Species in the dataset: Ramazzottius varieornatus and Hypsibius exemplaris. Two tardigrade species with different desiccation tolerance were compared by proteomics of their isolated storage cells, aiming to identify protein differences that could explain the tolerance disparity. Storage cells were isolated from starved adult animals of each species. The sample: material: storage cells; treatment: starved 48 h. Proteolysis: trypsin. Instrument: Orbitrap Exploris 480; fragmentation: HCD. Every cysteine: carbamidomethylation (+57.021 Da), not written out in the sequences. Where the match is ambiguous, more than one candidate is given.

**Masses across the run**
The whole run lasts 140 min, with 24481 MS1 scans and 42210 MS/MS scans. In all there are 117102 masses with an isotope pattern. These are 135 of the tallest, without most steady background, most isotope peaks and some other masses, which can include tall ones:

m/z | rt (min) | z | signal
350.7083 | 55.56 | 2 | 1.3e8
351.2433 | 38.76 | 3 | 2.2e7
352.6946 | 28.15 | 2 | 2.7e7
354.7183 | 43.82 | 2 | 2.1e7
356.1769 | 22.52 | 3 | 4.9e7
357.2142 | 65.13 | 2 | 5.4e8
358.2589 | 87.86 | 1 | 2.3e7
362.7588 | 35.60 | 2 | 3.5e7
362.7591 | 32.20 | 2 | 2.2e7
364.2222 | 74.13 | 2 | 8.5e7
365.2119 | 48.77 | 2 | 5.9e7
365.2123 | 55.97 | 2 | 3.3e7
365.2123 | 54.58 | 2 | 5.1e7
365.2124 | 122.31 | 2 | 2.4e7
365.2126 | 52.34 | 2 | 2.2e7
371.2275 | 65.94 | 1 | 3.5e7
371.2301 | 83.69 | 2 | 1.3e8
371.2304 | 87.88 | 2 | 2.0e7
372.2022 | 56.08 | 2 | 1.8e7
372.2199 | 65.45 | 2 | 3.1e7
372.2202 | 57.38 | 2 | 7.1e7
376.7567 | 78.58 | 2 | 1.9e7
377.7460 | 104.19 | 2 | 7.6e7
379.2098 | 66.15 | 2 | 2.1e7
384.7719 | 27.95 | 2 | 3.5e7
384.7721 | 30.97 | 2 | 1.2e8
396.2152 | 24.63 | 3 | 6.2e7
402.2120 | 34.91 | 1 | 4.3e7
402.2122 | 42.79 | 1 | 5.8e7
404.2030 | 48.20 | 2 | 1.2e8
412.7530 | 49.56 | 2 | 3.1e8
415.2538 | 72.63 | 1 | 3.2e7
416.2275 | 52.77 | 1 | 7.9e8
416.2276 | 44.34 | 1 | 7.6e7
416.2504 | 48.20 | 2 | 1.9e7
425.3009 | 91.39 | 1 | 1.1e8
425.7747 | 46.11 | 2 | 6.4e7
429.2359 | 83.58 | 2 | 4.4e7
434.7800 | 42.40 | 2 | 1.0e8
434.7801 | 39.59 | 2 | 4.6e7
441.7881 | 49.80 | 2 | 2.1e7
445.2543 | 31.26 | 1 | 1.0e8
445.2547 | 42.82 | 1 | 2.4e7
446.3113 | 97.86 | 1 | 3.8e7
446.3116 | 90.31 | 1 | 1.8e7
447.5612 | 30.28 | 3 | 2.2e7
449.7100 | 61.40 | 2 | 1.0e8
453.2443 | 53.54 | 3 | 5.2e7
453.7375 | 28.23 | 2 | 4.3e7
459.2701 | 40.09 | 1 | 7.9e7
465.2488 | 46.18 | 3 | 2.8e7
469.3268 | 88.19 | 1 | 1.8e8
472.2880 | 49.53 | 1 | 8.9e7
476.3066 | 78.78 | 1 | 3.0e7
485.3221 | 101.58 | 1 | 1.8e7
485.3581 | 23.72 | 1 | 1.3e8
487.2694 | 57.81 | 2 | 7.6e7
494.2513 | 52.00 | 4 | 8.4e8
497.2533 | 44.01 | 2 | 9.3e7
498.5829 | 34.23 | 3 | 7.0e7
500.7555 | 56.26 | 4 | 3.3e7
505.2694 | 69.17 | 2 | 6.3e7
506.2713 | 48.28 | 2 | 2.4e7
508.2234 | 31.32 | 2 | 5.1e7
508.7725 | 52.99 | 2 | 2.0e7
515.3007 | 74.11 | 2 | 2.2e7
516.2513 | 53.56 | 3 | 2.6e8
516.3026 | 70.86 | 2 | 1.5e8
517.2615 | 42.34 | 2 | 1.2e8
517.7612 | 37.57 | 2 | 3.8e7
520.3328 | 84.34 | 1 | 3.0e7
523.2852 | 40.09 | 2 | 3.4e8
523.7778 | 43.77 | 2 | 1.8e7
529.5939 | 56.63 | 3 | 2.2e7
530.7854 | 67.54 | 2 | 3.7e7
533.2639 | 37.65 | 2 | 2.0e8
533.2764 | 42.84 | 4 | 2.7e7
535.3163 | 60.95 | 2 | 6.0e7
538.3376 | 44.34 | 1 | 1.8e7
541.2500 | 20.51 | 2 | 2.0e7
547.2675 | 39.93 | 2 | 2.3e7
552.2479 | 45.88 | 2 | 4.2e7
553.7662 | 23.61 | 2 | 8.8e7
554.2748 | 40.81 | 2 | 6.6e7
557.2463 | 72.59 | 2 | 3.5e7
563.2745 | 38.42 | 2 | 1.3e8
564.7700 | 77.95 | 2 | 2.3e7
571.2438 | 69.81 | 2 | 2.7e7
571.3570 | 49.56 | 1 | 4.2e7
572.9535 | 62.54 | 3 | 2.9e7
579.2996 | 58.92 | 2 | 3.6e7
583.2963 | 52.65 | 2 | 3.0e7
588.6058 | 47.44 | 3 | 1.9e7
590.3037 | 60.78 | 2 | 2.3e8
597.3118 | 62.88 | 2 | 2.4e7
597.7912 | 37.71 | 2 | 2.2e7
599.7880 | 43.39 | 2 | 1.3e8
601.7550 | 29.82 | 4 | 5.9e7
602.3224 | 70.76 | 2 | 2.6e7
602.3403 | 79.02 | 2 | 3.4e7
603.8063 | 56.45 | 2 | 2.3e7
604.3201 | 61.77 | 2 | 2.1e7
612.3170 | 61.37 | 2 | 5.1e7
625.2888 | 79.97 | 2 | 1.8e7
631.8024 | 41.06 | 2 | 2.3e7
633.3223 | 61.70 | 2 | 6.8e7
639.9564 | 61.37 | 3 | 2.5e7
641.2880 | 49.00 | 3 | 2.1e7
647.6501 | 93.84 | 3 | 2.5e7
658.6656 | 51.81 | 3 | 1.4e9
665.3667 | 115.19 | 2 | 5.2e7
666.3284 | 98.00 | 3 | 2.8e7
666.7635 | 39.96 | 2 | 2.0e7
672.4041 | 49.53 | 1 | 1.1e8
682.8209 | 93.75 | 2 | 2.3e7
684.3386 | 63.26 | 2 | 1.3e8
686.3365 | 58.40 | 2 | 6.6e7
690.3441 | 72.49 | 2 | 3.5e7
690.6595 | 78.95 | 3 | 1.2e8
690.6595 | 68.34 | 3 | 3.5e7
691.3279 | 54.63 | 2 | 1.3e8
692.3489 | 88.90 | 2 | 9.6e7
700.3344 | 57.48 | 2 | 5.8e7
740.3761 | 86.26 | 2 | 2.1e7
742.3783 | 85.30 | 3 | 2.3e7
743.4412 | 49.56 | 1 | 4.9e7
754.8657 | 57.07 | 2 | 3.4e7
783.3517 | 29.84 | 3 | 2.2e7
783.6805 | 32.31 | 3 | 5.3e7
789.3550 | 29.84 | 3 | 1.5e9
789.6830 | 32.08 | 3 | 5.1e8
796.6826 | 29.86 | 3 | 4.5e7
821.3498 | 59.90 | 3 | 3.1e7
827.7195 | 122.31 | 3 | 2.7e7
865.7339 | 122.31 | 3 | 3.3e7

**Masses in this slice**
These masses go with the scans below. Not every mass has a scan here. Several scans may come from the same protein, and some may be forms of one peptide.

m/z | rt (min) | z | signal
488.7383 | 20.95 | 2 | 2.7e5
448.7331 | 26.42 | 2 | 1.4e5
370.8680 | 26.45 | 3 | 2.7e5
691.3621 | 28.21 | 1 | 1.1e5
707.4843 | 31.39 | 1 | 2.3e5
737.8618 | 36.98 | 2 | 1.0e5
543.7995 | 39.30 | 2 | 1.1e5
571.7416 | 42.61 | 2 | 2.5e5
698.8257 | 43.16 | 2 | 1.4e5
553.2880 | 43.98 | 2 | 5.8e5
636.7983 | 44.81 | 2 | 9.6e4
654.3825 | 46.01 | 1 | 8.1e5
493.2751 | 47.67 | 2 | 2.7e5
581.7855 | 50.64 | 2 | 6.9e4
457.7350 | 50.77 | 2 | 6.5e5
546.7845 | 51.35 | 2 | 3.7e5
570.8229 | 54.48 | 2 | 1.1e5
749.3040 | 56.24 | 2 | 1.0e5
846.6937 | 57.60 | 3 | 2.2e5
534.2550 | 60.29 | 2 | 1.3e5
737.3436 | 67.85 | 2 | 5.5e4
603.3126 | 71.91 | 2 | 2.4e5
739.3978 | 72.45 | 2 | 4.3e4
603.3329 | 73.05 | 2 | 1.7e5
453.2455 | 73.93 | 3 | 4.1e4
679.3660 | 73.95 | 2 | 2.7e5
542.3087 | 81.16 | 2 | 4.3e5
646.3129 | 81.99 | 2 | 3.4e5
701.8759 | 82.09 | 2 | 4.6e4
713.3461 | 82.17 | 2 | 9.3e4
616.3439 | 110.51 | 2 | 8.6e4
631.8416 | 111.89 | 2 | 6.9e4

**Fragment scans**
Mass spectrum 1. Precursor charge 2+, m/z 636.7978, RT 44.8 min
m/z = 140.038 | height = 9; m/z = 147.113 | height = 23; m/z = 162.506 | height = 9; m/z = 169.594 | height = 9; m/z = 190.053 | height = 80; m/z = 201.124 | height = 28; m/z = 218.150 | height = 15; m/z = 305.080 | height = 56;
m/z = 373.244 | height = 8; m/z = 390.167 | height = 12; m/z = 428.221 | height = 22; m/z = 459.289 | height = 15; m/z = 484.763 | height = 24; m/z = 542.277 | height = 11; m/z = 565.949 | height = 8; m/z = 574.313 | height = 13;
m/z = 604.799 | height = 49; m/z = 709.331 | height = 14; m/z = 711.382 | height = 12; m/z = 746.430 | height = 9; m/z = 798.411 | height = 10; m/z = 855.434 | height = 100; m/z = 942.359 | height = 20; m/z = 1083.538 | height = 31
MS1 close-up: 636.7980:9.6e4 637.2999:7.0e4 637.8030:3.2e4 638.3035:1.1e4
Top hit: (ac)-M(ox)DIGSHDQLAK [99%]
From: RuvB-like helicase (BV898_01518, A0A1W0XAN0)
Peak annotations: y1 at 147.11; b1 at 190.05; y2-NH3 at 201.12; y2 at 218.15; b2 at 305.08; a3 at 390.17; y8 2+ at 428.22; y4 at 459.29; y9 2+ at 484.76; y10 2+ at 542.28; y5 at 574.31; parent-CH4SO 2+ at 604.80; y6 at 711.38; y7 at 798.41; y8 at 855.43; b8 at 942.36; y10 at 1083.54

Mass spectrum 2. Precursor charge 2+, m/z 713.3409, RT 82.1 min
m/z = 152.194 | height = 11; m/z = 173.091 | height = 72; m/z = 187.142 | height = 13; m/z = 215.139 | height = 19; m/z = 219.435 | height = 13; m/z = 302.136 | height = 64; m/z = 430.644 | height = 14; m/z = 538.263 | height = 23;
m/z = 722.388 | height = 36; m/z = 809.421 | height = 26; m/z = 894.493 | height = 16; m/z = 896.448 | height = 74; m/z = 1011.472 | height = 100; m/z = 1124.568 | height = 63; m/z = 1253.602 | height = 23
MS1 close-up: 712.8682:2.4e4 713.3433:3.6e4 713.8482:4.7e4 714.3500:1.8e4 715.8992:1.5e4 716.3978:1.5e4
Top hit: TAELDSSALDTFR [90%]
From: MICOS complex subunit MIC60 (BV898_18084, A0A9X6NJD8)
Peak annotations: b2 at 173.09; b3 at 302.14; y4 at 538.26; y6 at 722.39; y7 at 809.42; y8 at 896.45; y9 at 1011.47; y10 at 1124.57; y11 at 1253.60

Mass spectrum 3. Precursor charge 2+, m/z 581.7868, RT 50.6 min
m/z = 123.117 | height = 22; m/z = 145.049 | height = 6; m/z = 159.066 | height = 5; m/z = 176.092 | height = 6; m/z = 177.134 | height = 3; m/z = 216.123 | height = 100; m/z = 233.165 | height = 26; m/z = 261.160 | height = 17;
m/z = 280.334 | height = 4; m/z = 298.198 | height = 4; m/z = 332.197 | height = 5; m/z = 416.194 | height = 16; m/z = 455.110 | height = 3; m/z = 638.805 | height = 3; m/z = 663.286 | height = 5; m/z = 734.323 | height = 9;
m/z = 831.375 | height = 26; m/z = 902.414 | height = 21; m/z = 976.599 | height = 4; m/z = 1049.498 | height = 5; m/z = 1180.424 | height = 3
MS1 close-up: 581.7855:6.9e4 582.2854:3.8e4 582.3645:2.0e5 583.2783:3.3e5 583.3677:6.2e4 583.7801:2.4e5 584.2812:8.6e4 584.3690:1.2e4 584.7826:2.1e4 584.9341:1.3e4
Top hit: LFAPAEEEEK [99%]
From: Vesicle-fusing ATPase (BV898_17042, A0A9X6RLM9)
Peak annotations: a2 at 233.17; b2 at 261.16; b3 at 332.20; y7 2+ at 416.19; y5 at 663.29; y6 at 734.32; y7 at 831.38; y8 at 902.41; y9 at 1049.50

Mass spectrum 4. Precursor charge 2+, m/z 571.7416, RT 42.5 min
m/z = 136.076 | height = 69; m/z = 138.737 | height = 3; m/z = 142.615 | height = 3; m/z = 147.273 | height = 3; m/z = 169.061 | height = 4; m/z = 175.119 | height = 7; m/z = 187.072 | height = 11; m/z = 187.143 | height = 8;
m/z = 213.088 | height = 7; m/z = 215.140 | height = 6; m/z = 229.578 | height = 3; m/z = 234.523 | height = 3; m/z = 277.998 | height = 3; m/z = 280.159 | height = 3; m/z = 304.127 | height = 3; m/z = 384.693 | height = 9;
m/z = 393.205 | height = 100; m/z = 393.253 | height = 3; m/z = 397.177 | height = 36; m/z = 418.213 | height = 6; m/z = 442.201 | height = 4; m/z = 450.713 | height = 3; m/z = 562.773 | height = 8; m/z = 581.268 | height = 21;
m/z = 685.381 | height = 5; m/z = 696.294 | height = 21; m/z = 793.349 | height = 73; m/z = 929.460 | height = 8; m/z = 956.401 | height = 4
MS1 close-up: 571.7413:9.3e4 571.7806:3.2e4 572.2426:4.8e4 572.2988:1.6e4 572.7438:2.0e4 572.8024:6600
Top hit: EGYPDYNER [99%]
From: N-acetyltransferase domain-containing protein (BV898_05507, A0A1W0WZD1)
Peak annotations: imm. Y at 136.08; b2-H2O at 169.06; y1 at 175.12; b2 at 187.07; internal-PD at 213.09; y6 2+ at 397.18; y4 at 581.27; y5 at 696.29; y6 at 793.35; y7 at 956.40

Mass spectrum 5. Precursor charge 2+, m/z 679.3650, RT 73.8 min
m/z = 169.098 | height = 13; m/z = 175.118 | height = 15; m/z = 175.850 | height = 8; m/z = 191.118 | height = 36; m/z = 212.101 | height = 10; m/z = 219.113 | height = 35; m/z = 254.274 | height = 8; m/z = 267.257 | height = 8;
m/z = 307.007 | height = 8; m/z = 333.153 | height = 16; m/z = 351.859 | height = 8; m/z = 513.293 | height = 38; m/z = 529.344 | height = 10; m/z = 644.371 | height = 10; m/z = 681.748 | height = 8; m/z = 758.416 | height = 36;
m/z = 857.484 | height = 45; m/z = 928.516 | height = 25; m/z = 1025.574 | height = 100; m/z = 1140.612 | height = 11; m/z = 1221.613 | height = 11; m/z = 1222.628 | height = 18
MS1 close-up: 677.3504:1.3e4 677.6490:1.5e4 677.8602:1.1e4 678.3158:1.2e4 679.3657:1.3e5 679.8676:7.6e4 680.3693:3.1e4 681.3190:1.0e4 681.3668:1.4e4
Top hit: FANPAVNDQLLR [99%]
From: mannitol 2-dehydrogenase (BV898_18554, A0A9X6NI11)
Peak annotations: internal-PA at 169.10; y1 at 175.12; a2 at 191.12; internal-NP at 212.10; b2 at 219.11; b3 at 333.15; y9 2+ at 513.29; y4 at 529.34; y5 at 644.37; y6 at 758.42; y7 at 857.48; y8 at 928.52; y9 at 1025.57

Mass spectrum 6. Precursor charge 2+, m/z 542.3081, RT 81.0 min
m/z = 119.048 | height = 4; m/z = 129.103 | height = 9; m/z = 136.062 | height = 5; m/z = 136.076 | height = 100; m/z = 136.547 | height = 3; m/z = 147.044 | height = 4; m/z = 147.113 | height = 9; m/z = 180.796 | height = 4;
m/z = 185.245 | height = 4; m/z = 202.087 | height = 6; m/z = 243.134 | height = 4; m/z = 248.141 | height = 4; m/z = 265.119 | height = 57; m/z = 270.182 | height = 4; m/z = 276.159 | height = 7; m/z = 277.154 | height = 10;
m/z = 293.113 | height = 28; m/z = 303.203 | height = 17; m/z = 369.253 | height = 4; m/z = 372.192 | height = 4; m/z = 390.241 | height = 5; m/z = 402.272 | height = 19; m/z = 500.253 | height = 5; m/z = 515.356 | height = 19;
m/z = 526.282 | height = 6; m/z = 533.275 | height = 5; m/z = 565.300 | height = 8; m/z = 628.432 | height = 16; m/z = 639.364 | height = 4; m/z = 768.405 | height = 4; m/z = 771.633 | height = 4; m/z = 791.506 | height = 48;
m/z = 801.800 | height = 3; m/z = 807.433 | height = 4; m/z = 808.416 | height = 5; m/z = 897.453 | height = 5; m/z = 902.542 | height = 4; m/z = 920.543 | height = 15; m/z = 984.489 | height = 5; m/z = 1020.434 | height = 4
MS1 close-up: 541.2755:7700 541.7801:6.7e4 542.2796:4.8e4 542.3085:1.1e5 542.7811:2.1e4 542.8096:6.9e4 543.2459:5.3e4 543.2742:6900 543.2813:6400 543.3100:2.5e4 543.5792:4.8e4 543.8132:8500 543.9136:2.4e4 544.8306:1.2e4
Top hit: YEYLIVGVK [99%]
From: Probable enoyl-CoA hydratase, mitochondrial (BV898_07713, A0A1W0WSF2)
Peak annotations: y1-H2O at 129.10; imm. Y at 136.08; y1 at 147.11; a2 at 265.12; internal-IVG at 270.18; internal-YL at 277.15; b2 at 293.11; y3 at 303.20; internal-IVGV at 369.25; internal-YLI at 390.24; y4 at 402.27; y5 at 515.36; y7 at 791.51; y8-H2O at 902.54; y8 at 920.54

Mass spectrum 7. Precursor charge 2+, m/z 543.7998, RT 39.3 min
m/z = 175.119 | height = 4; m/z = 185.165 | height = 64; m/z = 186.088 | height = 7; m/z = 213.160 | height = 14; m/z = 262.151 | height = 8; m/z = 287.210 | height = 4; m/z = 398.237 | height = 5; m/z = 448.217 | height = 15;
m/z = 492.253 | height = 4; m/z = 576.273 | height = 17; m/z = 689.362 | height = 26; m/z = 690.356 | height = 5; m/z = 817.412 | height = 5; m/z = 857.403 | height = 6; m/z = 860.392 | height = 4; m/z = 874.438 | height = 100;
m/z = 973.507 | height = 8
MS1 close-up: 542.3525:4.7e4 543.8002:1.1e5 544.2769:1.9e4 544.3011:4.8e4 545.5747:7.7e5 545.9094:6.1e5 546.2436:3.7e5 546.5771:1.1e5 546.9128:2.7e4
Top hit: LVGQLQGESR [99%]
From: MICOS complex subunit MIC60 (BV898_18084, A0A9X6NJD8)
Peak annotations: y1 at 175.12; a2 at 185.17; internal-GQ at 186.09; b2 at 213.16; y2 at 262.15; b4 at 398.24; y4 at 448.22; y5 at 576.27; y6 at 689.36; y7 at 817.41; y8-NH3 at 857.40; y8 at 874.44; y9 at 973.51

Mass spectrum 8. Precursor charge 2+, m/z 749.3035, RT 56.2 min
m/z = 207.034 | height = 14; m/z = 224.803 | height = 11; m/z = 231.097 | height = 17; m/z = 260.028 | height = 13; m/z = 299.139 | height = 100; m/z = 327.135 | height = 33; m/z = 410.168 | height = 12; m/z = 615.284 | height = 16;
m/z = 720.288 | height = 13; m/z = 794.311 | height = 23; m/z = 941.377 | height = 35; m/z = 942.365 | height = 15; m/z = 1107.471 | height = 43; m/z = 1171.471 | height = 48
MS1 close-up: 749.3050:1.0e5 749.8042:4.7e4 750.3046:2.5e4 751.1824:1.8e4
Top hit: YYTEFDM(ox)ENNR [90%]
From: Lysosomal aspartic protease (BV898_14429, A0A9X6RJB7)
Peak annotations: internal-TE at 231.10; a2 at 299.14; b2 at 327.14; b3-H2O at 410.17; y5-CH4SO at 615.28; y6 at 794.31; y7 at 941.38; y9-CH4SO at 1107.47; y9 at 1171.47

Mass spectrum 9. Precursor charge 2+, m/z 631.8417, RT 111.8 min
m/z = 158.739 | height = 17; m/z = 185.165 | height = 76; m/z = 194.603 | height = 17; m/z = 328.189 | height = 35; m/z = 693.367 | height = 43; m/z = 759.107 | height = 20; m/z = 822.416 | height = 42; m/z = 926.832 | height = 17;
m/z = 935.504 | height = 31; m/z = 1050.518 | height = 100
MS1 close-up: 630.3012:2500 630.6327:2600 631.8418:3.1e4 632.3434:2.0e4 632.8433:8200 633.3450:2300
Top hit: LVDLESFLNGR [90%]
From: MICOS complex subunit MIC60 (BV898_18084, A0A9X6NJD8)
Peak annotations: a2 at 185.17; b3 at 328.19; y6 at 693.37; y7 at 822.42; y8 at 935.50; y9 at 1050.52

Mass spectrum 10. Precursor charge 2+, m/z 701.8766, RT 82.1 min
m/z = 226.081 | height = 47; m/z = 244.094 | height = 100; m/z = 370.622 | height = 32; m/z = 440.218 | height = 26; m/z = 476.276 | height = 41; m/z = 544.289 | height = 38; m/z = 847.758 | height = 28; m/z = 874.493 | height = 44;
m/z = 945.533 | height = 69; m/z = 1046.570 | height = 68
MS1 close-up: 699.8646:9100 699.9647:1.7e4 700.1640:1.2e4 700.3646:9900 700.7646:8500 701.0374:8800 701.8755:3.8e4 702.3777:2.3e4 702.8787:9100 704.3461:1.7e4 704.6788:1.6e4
Top hit: ENITAGDIITIDK [90%]
From: RuvB-like helicase (BV898_01518, A0A1W0XAN0)
Peak annotations: b2-H2O at 226.08; b2 at 244.09; b4-H2O at 440.22; y4 at 476.28; y8 at 874.49; y9 at 945.53; y10 at 1046.57

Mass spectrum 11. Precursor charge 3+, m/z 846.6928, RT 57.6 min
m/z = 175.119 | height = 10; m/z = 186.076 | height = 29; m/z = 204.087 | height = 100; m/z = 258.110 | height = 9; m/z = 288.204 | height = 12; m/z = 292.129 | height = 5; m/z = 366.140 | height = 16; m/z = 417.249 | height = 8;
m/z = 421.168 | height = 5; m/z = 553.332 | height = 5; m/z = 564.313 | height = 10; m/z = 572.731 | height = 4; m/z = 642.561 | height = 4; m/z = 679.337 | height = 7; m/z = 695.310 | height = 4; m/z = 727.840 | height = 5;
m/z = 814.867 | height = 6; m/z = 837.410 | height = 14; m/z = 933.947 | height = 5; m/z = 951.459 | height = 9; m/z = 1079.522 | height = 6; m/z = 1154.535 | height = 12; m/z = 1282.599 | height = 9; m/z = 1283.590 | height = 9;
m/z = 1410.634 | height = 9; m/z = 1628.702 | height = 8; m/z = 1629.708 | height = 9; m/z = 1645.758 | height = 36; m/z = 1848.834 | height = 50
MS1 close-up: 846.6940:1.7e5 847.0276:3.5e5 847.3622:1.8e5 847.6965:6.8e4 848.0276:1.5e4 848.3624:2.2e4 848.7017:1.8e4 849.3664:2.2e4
Top hit: SSTYQQN(HexNAc2Hex3)GTDFEIR [90%]
From: Lysosomal aspartic protease (BV898_14429, A0A9X6RJB7)
Peak annotations: y1 at 175.12; HexNAc-H2O at 186.08; HexNAc at 204.09; b3-H2O at 258.11; y2 at 288.20; internal-YQ at 292.13; HexHexNAc at 366.14; y3 at 417.25; b4-H2O at 421.17; y4 at 564.31; y5 at 679.34; b6 at 695.31; y12-NH3 2+ at 727.84; y7 at 837.41; y8 at 951.46; y9 at 1079.52; Y0 at 1645.76; Y1 at 1848.83

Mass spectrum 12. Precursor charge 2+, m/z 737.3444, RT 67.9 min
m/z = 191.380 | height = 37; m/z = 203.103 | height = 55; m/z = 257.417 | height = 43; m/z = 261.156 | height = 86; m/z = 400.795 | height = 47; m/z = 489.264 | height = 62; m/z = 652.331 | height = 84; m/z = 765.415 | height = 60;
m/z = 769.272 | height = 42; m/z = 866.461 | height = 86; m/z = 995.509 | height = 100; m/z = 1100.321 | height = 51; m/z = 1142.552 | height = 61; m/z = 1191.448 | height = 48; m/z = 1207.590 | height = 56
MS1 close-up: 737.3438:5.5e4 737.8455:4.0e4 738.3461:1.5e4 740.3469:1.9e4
Top hit: TTEM(ox)ETIYDLGGK [99%]
From: RuvB-like helicase (BV898_01518, A0A1W0XAN0)
Peak annotations: b2 at 203.10; y3 at 261.16; y5 at 489.26; y6 at 652.33; y7 at 765.42; y8 at 866.46; y9 at 995.51; y10 at 1142.55; y11-CH4SO at 1207.59

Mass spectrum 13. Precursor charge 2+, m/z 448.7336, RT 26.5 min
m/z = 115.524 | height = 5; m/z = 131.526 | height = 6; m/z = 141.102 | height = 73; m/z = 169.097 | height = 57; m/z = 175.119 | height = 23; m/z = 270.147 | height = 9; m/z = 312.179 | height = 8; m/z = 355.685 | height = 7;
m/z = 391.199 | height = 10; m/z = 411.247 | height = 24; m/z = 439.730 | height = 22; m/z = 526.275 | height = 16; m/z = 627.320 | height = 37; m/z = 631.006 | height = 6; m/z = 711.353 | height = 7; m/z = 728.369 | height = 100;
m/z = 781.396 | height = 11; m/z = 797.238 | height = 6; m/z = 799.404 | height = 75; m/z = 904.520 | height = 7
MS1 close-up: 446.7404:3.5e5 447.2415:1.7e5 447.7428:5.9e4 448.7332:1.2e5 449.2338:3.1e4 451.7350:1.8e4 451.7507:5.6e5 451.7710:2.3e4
Top hit: PATTDVHR [99%]
From: mannitol 2-dehydrogenase (BV898_18554, A0A9X6NI11)
Peak annotations: a2 at 141.10; b2 at 169.10; y1 at 175.12; b3 at 270.15; y2 at 312.18; y6-H2O 2+ at 355.69; y7-H2O 2+ at 391.20; y3 at 411.25; parent-H2O 2+ at 439.73; y4 at 526.28; y5 at 627.32; y6 at 728.37; y7-H2O at 781.40; y7 at 799.40

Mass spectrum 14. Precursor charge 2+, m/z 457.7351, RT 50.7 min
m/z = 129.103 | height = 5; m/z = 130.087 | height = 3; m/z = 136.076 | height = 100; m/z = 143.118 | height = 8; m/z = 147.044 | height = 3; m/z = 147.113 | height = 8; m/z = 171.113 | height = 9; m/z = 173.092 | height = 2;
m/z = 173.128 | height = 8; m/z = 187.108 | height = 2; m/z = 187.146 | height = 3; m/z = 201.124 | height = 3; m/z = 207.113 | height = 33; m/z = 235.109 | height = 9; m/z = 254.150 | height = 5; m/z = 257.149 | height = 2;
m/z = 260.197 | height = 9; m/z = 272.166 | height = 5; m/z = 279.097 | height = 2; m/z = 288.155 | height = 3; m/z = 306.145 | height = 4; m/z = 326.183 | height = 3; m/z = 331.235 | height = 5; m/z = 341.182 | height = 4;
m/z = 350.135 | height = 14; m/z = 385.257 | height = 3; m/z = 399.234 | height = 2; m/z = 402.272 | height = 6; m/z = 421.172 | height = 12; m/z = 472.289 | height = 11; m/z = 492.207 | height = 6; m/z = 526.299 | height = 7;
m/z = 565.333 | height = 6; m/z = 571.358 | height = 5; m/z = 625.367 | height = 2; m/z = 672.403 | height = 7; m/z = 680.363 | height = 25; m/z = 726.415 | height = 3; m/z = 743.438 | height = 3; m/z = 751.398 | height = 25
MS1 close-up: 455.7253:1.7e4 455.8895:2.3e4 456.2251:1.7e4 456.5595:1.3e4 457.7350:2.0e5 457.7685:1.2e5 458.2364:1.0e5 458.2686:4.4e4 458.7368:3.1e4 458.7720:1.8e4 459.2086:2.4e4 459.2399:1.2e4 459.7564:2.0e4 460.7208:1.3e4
Top hit: AYDAFVTK [40%]; another sequence or form [60%]
From: DnaJ homolog subfamily C member 2 (RvY_02226-1, A0A1D1UJT6, Ramazzottius varieornatus), if the peptide is right
Peak annotations: y1-H2O at 129.10; y1-NH3 at 130.09; imm. Y at 136.08; y1 at 147.11; internal-VT-CO at 173.13; internal-VT at 201.12; a2 at 207.11; b2 at 235.11; internal-YD at 279.10; b3 at 350.14; b4 at 421.17; y5 at 565.33; y6 at 680.36

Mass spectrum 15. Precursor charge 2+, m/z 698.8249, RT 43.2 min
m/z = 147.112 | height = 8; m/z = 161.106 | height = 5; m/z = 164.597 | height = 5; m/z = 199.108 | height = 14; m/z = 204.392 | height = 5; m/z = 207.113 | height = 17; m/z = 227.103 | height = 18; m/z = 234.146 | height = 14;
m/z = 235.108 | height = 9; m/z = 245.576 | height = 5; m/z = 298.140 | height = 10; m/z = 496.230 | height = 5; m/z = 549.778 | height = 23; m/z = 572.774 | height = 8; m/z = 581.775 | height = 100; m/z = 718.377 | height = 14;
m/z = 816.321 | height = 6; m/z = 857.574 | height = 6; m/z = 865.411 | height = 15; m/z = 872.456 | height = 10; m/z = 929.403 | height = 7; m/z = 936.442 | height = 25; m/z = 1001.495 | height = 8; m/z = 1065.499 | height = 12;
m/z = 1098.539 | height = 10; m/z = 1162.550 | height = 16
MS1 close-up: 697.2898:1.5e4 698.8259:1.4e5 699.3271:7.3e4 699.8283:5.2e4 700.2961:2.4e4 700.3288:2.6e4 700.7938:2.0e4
Top hit: YAPEAM(ox)ADANISK [99%]
From: mannitol 2-dehydrogenase (BV898_18554, A0A9X6NI11)
Peak annotations: y1 at 147.11; internal-PE-CO at 199.11; a2 at 207.11; internal-PE at 227.10; y2 at 234.15; b2 at 235.11; internal-APE at 298.14; y11-CH4SO 2+ at 549.78; y11-H2O 2+ at 572.77; y11 2+ at 581.78; y7 at 718.38; y8 at 865.41; y9-CH4SO at 872.46; y9 at 936.44; y10-CH4SO at 1001.50; y10 at 1065.50; y11-CH4SO at 1098.54; y11 at 1162.55

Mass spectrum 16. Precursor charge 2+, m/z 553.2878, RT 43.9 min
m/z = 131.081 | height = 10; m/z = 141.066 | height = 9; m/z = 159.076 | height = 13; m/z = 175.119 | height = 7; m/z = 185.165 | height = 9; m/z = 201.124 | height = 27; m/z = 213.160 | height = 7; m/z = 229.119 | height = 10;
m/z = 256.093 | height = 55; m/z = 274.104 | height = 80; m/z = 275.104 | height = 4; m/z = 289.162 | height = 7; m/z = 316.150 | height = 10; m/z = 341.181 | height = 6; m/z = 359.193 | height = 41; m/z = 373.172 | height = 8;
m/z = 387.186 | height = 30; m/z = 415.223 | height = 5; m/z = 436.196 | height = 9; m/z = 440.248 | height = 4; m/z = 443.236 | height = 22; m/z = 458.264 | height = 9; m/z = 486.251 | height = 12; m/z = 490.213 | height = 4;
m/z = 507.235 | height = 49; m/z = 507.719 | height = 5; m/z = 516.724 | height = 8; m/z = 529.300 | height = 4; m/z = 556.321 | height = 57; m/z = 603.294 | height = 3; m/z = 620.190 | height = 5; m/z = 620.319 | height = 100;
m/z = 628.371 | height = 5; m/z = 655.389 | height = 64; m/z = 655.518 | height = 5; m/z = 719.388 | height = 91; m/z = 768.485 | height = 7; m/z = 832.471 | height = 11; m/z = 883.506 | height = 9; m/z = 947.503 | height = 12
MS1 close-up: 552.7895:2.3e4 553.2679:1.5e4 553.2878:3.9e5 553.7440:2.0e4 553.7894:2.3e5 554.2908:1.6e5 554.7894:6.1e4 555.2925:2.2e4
Top hit: ASDIVIAM(ox)NR [99%]
From: Barwin domain-containing protein (BV898_18302, A0A9X6RN09)
Peak annotations: a2 at 131.08; b2-H2O at 141.07; b2 at 159.08; y1 at 175.12; internal-IV-CO at 185.17; internal-DI-CO at 201.12; internal-IV at 213.16; internal-DI at 229.12; b3-H2O at 256.09; b3 at 274.10; y2 at 289.16; internal-SDI at 316.15; a4 at 359.19; b4 at 387.19; y3 at 436.20; y4-CH4SO at 443.24; a5 at 458.26; b5 at 486.25; y4-NH3 at 490.21; y4 at 507.24; y5-CH4SO at 556.32; y5-NH3 at 603.29; y5 at 620.32; y6-CH4SO at 655.39; y6 at 719.39; y7 at 832.47; y8-CH4SO at 883.51; y8 at 947.50

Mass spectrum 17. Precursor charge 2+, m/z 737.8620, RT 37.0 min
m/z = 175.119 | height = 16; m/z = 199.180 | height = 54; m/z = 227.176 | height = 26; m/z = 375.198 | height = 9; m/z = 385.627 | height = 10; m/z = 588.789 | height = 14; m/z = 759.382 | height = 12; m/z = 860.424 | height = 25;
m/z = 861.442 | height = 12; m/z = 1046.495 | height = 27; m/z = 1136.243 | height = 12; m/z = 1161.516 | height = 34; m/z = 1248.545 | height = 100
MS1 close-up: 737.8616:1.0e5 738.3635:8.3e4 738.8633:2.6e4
Top hit: LLSDGETQQQAER [99%]
From: Ethanolaminephosphotransferase 1 (BV898_04574, A0A1W0X1L7)
Peak annotations: y1 at 175.12; a2 at 199.18; b2 at 227.18; y3 at 375.20; y6 at 759.38; y7 at 860.42; y9 at 1046.50; y10 at 1161.52; y11 at 1248.55

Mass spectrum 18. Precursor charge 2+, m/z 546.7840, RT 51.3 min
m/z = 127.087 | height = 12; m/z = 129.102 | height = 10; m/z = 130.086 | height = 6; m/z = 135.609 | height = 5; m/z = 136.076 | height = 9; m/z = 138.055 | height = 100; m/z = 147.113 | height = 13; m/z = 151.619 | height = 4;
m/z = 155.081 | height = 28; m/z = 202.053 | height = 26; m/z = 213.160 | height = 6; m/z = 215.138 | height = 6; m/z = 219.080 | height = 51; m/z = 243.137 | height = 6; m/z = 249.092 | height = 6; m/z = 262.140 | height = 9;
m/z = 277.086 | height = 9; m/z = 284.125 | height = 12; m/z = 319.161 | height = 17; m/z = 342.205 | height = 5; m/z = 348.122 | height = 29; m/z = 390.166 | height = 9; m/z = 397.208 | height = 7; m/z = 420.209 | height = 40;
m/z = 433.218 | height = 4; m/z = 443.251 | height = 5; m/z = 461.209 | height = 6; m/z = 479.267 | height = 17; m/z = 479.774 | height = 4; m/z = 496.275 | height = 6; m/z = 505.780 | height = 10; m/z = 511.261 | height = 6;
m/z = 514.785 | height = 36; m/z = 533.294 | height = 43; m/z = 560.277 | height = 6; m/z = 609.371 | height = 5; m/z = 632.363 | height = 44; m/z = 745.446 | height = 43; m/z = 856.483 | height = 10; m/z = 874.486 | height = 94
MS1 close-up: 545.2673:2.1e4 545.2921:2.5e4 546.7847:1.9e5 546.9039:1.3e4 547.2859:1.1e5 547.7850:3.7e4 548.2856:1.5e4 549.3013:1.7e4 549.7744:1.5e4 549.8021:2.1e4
Top hit: AM(ox)ELVLTGDK [99%]
From: Probable enoyl-CoA hydratase, mitochondrial (BV898_07713, A0A1W0WSF2)
Peak annotations: y1-H2O at 129.10; y1-NH3 at 130.09; y1 at 147.11; b2-CH4SO at 155.08; internal-LV at 213.16; internal-LT at 215.14; b2 at 219.08; internal-M(ox)E-CO at 249.09; y2 at 262.14; internal-M(ox)E at 277.09; b3-CH4SO at 284.13; y3 at 319.16; internal-ELV at 342.21; b3 at 348.12; internal-M(ox)EL at 390.17; b4-CH4SO at 397.21; y4 at 420.21; b4 at 461.21; y9-CH4SO 2+ at 479.27; b5-CH4SO at 496.28; y9 2+ at 511.26; parent-CH4SO 2+ at 514.79; y5 at 533.29; b5 at 560.28; y6 at 632.36; y7 at 745.45; y8-H2O at 856.48; y8 at 874.49

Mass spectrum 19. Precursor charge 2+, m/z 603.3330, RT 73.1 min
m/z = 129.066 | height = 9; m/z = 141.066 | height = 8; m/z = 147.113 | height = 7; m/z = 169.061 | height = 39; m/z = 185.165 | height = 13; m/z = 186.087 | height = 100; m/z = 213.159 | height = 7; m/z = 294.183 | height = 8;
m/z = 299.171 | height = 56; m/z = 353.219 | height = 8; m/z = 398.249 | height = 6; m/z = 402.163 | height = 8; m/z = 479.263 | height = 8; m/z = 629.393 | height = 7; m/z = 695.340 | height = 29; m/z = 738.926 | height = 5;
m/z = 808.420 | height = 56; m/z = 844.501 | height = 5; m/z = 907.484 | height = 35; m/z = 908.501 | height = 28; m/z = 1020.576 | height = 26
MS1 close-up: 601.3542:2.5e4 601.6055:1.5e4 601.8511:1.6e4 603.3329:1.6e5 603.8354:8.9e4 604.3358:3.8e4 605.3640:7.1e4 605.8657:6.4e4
Top hit: GQLVLSENAFK [99%]
From: Barwin domain-containing protein (BV898_18302, A0A9X6RN09)
Peak annotations: y1 at 147.11; b2-NH3 at 169.06; internal-LV-CO at 185.17; b2 at 186.09; internal-LV at 213.16; y2 at 294.18; b3 at 299.17; internal-SENA at 402.16; y4 at 479.26; y6 at 695.34; y7 at 808.42; y8 at 907.48; y9 at 1020.58

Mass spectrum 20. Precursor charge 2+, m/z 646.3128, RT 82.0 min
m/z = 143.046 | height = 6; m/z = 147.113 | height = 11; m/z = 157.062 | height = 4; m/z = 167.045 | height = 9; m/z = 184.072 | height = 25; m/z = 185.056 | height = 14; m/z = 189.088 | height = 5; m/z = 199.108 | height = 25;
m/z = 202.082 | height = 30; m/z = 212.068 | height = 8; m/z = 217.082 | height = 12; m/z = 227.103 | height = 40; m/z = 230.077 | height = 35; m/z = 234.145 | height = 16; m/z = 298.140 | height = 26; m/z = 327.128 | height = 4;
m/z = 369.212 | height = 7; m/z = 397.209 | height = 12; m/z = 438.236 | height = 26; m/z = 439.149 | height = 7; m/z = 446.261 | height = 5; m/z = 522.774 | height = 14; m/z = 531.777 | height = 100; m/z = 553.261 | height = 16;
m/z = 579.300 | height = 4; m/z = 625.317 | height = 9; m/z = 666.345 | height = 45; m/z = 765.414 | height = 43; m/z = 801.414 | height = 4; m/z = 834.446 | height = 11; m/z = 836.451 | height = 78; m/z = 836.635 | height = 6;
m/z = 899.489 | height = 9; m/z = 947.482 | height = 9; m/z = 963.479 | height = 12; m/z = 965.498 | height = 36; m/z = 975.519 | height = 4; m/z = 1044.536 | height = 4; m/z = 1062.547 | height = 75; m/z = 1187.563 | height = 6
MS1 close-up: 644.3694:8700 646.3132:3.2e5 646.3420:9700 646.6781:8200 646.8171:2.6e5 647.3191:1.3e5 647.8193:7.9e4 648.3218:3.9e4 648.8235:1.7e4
Top hit: NDPEAVLDGFSK [99%]
From: Uncharacterized protein (BV898_10058, A0A1W0WKT5)
Peak annotations: y1 at 147.11; internal-PE-CO at 199.11; a2 at 202.08; b2-H2O at 212.07; internal-PE at 227.10; b2 at 230.08; y2 at 234.15; internal-PEA at 298.14; b3 at 327.13; internal-PEAV at 397.21; y4 at 438.24; b4-NH3 at 439.15; y10-H2O 2+ at 522.77; y10 2+ at 531.78; y5 at 553.26; internal-PEAVLD at 625.32; y6 at 666.35; y7 at 765.41; y8 at 836.45; y9-H2O at 947.48; y9 at 965.50; y10-H2O at 1044.54; y10 at 1062.55

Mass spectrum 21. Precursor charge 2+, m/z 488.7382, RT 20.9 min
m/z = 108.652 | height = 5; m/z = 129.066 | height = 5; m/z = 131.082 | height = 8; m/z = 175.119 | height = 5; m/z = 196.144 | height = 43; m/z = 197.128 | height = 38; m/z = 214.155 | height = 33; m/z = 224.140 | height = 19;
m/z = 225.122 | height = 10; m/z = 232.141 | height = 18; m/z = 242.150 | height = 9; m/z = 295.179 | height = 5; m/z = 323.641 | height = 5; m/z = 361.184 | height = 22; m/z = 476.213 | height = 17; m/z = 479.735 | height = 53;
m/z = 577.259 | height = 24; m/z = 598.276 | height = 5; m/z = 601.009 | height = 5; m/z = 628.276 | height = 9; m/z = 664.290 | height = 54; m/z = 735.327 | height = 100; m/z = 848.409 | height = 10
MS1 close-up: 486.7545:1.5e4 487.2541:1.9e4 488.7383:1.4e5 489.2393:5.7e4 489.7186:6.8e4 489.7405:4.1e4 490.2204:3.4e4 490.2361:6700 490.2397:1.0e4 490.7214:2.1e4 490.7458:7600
Top hit: QLASTDEGR [99%]
From: Barwin domain-containing protein (BV898_18302, A0A9X6RN09)
Peak annotations: y1 at 175.12; a2 at 214.16; b2-H2O at 224.14; b2-NH3 at 225.12; y2 at 232.14; b2 at 242.15; b3-H2O at 295.18; y6-H2O 2+ at 323.64; y3 at 361.18; y4 at 476.21; parent-H2O 2+ at 479.74; y5 at 577.26; y6 at 664.29; y7 at 735.33; y8 at 848.41

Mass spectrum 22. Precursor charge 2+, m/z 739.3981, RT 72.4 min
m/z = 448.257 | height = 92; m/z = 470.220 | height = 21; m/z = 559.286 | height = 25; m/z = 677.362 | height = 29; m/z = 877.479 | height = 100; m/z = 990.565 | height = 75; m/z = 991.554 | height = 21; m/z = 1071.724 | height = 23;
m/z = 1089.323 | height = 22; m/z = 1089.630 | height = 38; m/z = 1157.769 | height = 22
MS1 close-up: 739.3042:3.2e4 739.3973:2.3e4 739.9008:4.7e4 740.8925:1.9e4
Top hit: ETGTVLTVTQPGFK [90%]
From: GrpE protein homolog (BV898_01683, A0A1W0XB30)
Peak annotations: y4 at 448.26; b5-H2O at 470.22; y5-NH3 at 559.29; y6 at 677.36; y8 at 877.48; y9 at 990.57; y10 at 1089.63

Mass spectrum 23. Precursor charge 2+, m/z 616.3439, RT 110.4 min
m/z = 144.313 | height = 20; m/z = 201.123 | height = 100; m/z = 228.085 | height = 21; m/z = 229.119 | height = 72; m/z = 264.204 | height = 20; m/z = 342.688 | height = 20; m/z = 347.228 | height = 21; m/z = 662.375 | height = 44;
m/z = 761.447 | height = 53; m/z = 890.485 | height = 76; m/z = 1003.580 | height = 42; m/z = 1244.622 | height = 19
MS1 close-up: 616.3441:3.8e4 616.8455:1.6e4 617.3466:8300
Top hit: DLLEVSDILSK [99%]
From: GrpE protein homolog (BV898_01683, A0A1W0XB30)
Peak annotations: a2 at 201.12; b2 at 229.12; y3 at 347.23; y6 at 662.38; y7 at 761.45; y8 at 890.49; y9 at 1003.58

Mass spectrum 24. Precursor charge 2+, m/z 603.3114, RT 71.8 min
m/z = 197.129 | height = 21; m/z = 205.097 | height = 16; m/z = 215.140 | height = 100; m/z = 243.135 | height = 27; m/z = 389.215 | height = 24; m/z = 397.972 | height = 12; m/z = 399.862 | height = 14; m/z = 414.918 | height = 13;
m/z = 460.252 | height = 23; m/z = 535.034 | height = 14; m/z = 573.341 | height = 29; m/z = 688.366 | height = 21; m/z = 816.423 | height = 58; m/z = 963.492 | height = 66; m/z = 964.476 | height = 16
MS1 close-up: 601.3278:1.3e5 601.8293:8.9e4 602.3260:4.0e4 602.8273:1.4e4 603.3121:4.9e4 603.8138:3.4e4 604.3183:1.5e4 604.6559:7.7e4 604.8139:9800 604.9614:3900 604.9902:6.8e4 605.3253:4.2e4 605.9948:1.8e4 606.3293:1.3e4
Top hit: EIFGADLAGNAK [99%]
From: mannitol 2-dehydrogenase (BV898_18554, A0A9X6NI11)
Peak annotations: internal-FG at 205.10; a2 at 215.14; b2 at 243.14; y4 at 389.22; y5 at 460.25; y6 at 573.34; y7 at 688.37; y9 at 816.42; y10 at 963.49

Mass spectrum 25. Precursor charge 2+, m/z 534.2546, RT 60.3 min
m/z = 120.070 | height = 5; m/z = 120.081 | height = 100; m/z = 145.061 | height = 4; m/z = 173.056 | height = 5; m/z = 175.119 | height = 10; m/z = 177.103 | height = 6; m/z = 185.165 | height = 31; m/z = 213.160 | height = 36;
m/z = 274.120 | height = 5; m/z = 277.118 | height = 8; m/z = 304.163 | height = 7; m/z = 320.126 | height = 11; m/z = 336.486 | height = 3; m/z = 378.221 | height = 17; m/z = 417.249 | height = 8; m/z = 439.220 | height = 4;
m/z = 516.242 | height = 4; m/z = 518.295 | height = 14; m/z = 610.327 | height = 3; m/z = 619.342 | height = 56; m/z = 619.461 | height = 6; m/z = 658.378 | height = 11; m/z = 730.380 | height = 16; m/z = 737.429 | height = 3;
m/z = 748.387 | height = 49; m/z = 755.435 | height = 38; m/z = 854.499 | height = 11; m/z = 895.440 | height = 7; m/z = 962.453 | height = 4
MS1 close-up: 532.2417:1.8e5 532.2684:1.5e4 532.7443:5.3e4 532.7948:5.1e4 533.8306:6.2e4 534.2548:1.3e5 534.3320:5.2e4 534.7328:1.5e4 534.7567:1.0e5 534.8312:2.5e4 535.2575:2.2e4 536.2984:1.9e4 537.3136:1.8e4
Top hit: DGFETTIER [99%]
From: Cellular retinoic acid-binding protein 2 (BV898_12324, A0A1W0WE68)
Peak annotations: imm. F at 120.08; a2 at 145.06; b2 at 173.06; y1 at 175.12; internal-FE at 277.12; y2 at 304.16; b3 at 320.13; y3 at 417.25; y7-H2O 2+ at 439.22; y4 at 518.30; y5 at 619.34; y6-H2O at 730.38; y6 at 748.39

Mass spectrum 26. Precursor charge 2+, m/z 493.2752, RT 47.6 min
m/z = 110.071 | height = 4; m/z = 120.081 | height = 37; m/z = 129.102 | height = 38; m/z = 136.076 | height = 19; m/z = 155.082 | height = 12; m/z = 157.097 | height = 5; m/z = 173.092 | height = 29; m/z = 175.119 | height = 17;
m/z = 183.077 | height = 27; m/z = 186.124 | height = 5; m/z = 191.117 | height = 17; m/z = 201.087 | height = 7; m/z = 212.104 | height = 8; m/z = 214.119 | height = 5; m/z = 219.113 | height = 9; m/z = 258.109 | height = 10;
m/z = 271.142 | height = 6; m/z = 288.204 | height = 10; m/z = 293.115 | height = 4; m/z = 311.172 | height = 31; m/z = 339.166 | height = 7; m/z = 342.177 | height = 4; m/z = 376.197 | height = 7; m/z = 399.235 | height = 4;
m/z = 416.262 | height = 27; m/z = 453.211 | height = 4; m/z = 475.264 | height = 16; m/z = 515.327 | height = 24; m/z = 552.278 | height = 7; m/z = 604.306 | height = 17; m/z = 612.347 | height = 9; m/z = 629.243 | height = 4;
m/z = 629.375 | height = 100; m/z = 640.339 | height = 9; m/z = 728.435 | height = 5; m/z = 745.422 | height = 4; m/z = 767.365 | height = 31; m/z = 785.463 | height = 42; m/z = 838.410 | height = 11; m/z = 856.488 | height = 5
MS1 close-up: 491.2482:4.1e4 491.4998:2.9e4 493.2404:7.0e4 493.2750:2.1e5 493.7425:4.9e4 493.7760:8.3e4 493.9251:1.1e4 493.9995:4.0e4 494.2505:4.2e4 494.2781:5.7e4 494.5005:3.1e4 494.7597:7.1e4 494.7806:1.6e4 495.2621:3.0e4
Top hit: EAGVNVQLR [99%]
From: Adenosine kinase (BV898_07819, A0A1W0WS68)
Peak annotations: internal-GV-CO at 129.10; internal-GV at 157.10; a2 at 173.09; y1 at 175.12; b2-H2O at 183.08; internal-VN-CO at 186.12; b2 at 201.09; internal-VN at 214.12; b3 at 258.11; internal-GVN at 271.14; y2 at 288.20; b4-H2O at 339.17; internal-NVQ at 342.18; y3-NH3 at 399.24; y3 at 416.26; b5-H2O at 453.21; y4 at 515.33; b6-H2O at 552.28; y5-NH3 at 612.35; y5 at 629.38; y6 at 728.44; y7 at 785.46; y8 at 856.49

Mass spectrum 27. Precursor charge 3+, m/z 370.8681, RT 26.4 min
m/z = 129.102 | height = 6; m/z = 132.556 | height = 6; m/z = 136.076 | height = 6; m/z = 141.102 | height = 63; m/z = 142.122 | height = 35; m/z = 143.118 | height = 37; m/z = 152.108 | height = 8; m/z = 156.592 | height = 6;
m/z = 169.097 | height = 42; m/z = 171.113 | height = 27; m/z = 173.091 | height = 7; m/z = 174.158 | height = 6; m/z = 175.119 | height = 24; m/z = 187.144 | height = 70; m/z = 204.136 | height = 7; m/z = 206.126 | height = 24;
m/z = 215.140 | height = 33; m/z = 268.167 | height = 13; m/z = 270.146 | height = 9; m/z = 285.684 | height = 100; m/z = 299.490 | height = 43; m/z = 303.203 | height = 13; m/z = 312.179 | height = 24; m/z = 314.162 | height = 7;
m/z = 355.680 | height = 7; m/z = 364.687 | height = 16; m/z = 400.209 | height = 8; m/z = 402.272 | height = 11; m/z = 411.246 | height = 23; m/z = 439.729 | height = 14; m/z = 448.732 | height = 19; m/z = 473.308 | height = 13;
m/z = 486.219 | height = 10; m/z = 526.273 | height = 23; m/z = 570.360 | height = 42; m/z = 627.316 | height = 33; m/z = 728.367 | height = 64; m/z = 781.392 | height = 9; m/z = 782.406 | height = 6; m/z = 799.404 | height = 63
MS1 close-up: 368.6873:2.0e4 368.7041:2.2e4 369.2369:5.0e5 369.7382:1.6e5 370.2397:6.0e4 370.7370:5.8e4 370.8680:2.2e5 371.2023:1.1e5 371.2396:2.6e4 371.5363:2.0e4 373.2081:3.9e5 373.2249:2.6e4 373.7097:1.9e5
Relative to scan 13, the neutral mass is about 214.13 Da heavier. The two peak together, so the shorter may have broken off the longer in the ion source. Shared peaks include that scan's y1, y2, y3, y4, y5 and y6.
Top hit: ITPATTDVHR [99%]
From: mannitol 2-dehydrogenase (BV898_18554, A0A9X6NI11)
Peak annotations: internal-PA-CO at 141.10; y2 2+ at 156.59; internal-PA at 169.10; internal-AT at 173.09; y1 at 175.12; a2 at 187.14; y3 2+ at 206.13; b2 at 215.14; internal-TPA at 270.15; y8 3+ at 299.49; y2 at 312.18; y5 2+ at 314.16; y6-H2O 2+ at 355.68; y6 2+ at 364.69; y7 2+ at 400.21; y3 at 411.25; y8-H2O 2+ at 439.73; y8 2+ at 448.73; internal-PATTD at 486.22; y4 at 526.27; y5 at 627.32; y6 at 728.37; y7-H2O at 781.39; b8 at 799.40

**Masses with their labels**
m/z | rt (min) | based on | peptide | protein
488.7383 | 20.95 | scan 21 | QLASTDEGR | Barwin domain-containing protein (A0A9X6RN09)
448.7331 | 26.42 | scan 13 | PATTDVHR | mannitol 2-dehydrogenase (A0A9X6NI11)
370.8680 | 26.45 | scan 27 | ITPATTDVHR | mannitol 2-dehydrogenase (A0A9X6NI11)
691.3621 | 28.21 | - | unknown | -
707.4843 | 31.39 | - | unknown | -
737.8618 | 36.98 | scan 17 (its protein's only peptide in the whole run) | LLSDGETQQQAER | Ethanolaminephosphotransferase 1 (A0A1W0X1L7) (rests on one peptide)
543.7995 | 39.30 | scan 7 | LVGQLQGESR | MICOS complex subunit MIC60 (A0A9X6NJD8)
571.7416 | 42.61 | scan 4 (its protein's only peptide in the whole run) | EGYPDYNER | N-acetyltransferase domain-containing protein (A0A1W0WZD1) (rests on one peptide)
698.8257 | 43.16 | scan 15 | YAPEAM(ox)ADANISK | mannitol 2-dehydrogenase (A0A9X6NI11)
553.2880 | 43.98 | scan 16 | ASDIVIAM(ox)NR | Barwin domain-containing protein (A0A9X6RN09)
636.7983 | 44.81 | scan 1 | (ac)-M(ox)DIGSHDQLAK | RuvB-like helicase (A0A1W0XAN0)
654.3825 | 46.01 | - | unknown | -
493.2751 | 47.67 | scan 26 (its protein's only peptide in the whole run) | EAGVNVQLR | Adenosine kinase (A0A1W0WS68) (rests on one peptide)
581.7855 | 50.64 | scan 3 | LFAPAEEEEK | Vesicle-fusing ATPase (A0A9X6RLM9)
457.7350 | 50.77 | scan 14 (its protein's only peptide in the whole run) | AYDAFVTK (only a guess) | DnaJ homolog subfamily C member 2 (A0A1D1UJT6), if the peptide is right (rests on one peptide)
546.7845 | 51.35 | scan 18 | AM(ox)ELVLTGDK | Probable enoyl-CoA hydratase, mitochondrial (A0A1W0WSF2)
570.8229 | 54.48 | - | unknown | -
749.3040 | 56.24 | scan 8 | YYTEFDM(ox)ENNR | Lysosomal aspartic protease (A0A9X6RJB7)
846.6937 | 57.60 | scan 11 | SSTYQQN(HexNAc2Hex3)GTDFEIR | Lysosomal aspartic protease (A0A9X6RJB7)
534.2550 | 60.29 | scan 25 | DGFETTIER | Cellular retinoic acid-binding protein 2 (A0A1W0WE68)
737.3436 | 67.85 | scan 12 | TTEM(ox)ETIYDLGGK | RuvB-like helicase (A0A1W0XAN0)
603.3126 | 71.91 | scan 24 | EIFGADLAGNAK | mannitol 2-dehydrogenase (A0A9X6NI11)
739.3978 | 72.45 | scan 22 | ETGTVLTVTQPGFK | GrpE protein homolog (A0A1W0XB30)
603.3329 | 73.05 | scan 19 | GQLVLSENAFK | Barwin domain-containing protein (A0A9X6RN09)
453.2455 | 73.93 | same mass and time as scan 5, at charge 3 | FANPAVNDQLLR | mannitol 2-dehydrogenase (A0A9X6NI11)
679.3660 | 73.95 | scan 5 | FANPAVNDQLLR | mannitol 2-dehydrogenase (A0A9X6NI11)
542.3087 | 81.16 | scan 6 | YEYLIVGVK | Probable enoyl-CoA hydratase, mitochondrial (A0A1W0WSF2)
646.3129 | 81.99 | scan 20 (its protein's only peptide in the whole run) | NDPEAVLDGFSK | Uncharacterized protein (A0A1W0WKT5) (rests on one peptide)
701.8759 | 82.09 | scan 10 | ENITAGDIITIDK | RuvB-like helicase (A0A1W0XAN0)
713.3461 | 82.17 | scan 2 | TAELDSSALDTFR | MICOS complex subunit MIC60 (A0A9X6NJD8)
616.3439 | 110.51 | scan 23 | DLLEVSDILSK | GrpE protein homolog (A0A1W0XB30)
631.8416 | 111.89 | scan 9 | LVDLESFLNGR | MICOS complex subunit MIC60 (A0A9X6NJD8)

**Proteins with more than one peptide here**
- Scans 1, 10 and 12: 3 peptides of RuvB-like helicase (BV898_01518, A0A1W0XAN0). These scans cover residues 1-11, 164-176 and 184-196 of its 478 residues.
- Scans 2, 7 and 9: 3 peptides of MICOS complex subunit MIC60 (BV898_18084, A0A9X6NJD8). These scans cover residues 257-267, 500-512 and 532-541 of its 584 residues.
- Scans 5, 13, 15, 24 and 27: 5 peptides of mannitol 2-dehydrogenase (BV898_18554, A0A9X6NI11). These scans cover residues 453-462, 538-550, 583-594 and 675-686 of its 714 residues.
- Scans 6 and 18: 2 peptides of Probable enoyl-CoA hydratase, mitochondrial (BV898_07713, A0A1W0WSF2). These scans cover residues 48-56 and 203-212 of its 304 residues.
- Scans 8 and 11: 2 peptides of Lysosomal aspartic protease (BV898_14429, A0A9X6RJB7). These scans cover residues 144-157 and 399-409 of its 423 residues.
- Scans 16, 19 and 21: 3 peptides of Barwin domain-containing protein (BV898_18302, A0A9X6RN09). These scans cover residues 41-50 and 93-112 of its 122 residues.
- Scans 22 and 23: 2 peptides of GrpE protein homolog (BV898_01683, A0A1W0XB30). These scans cover residues 160-170 and 237-250 of its 267 residues.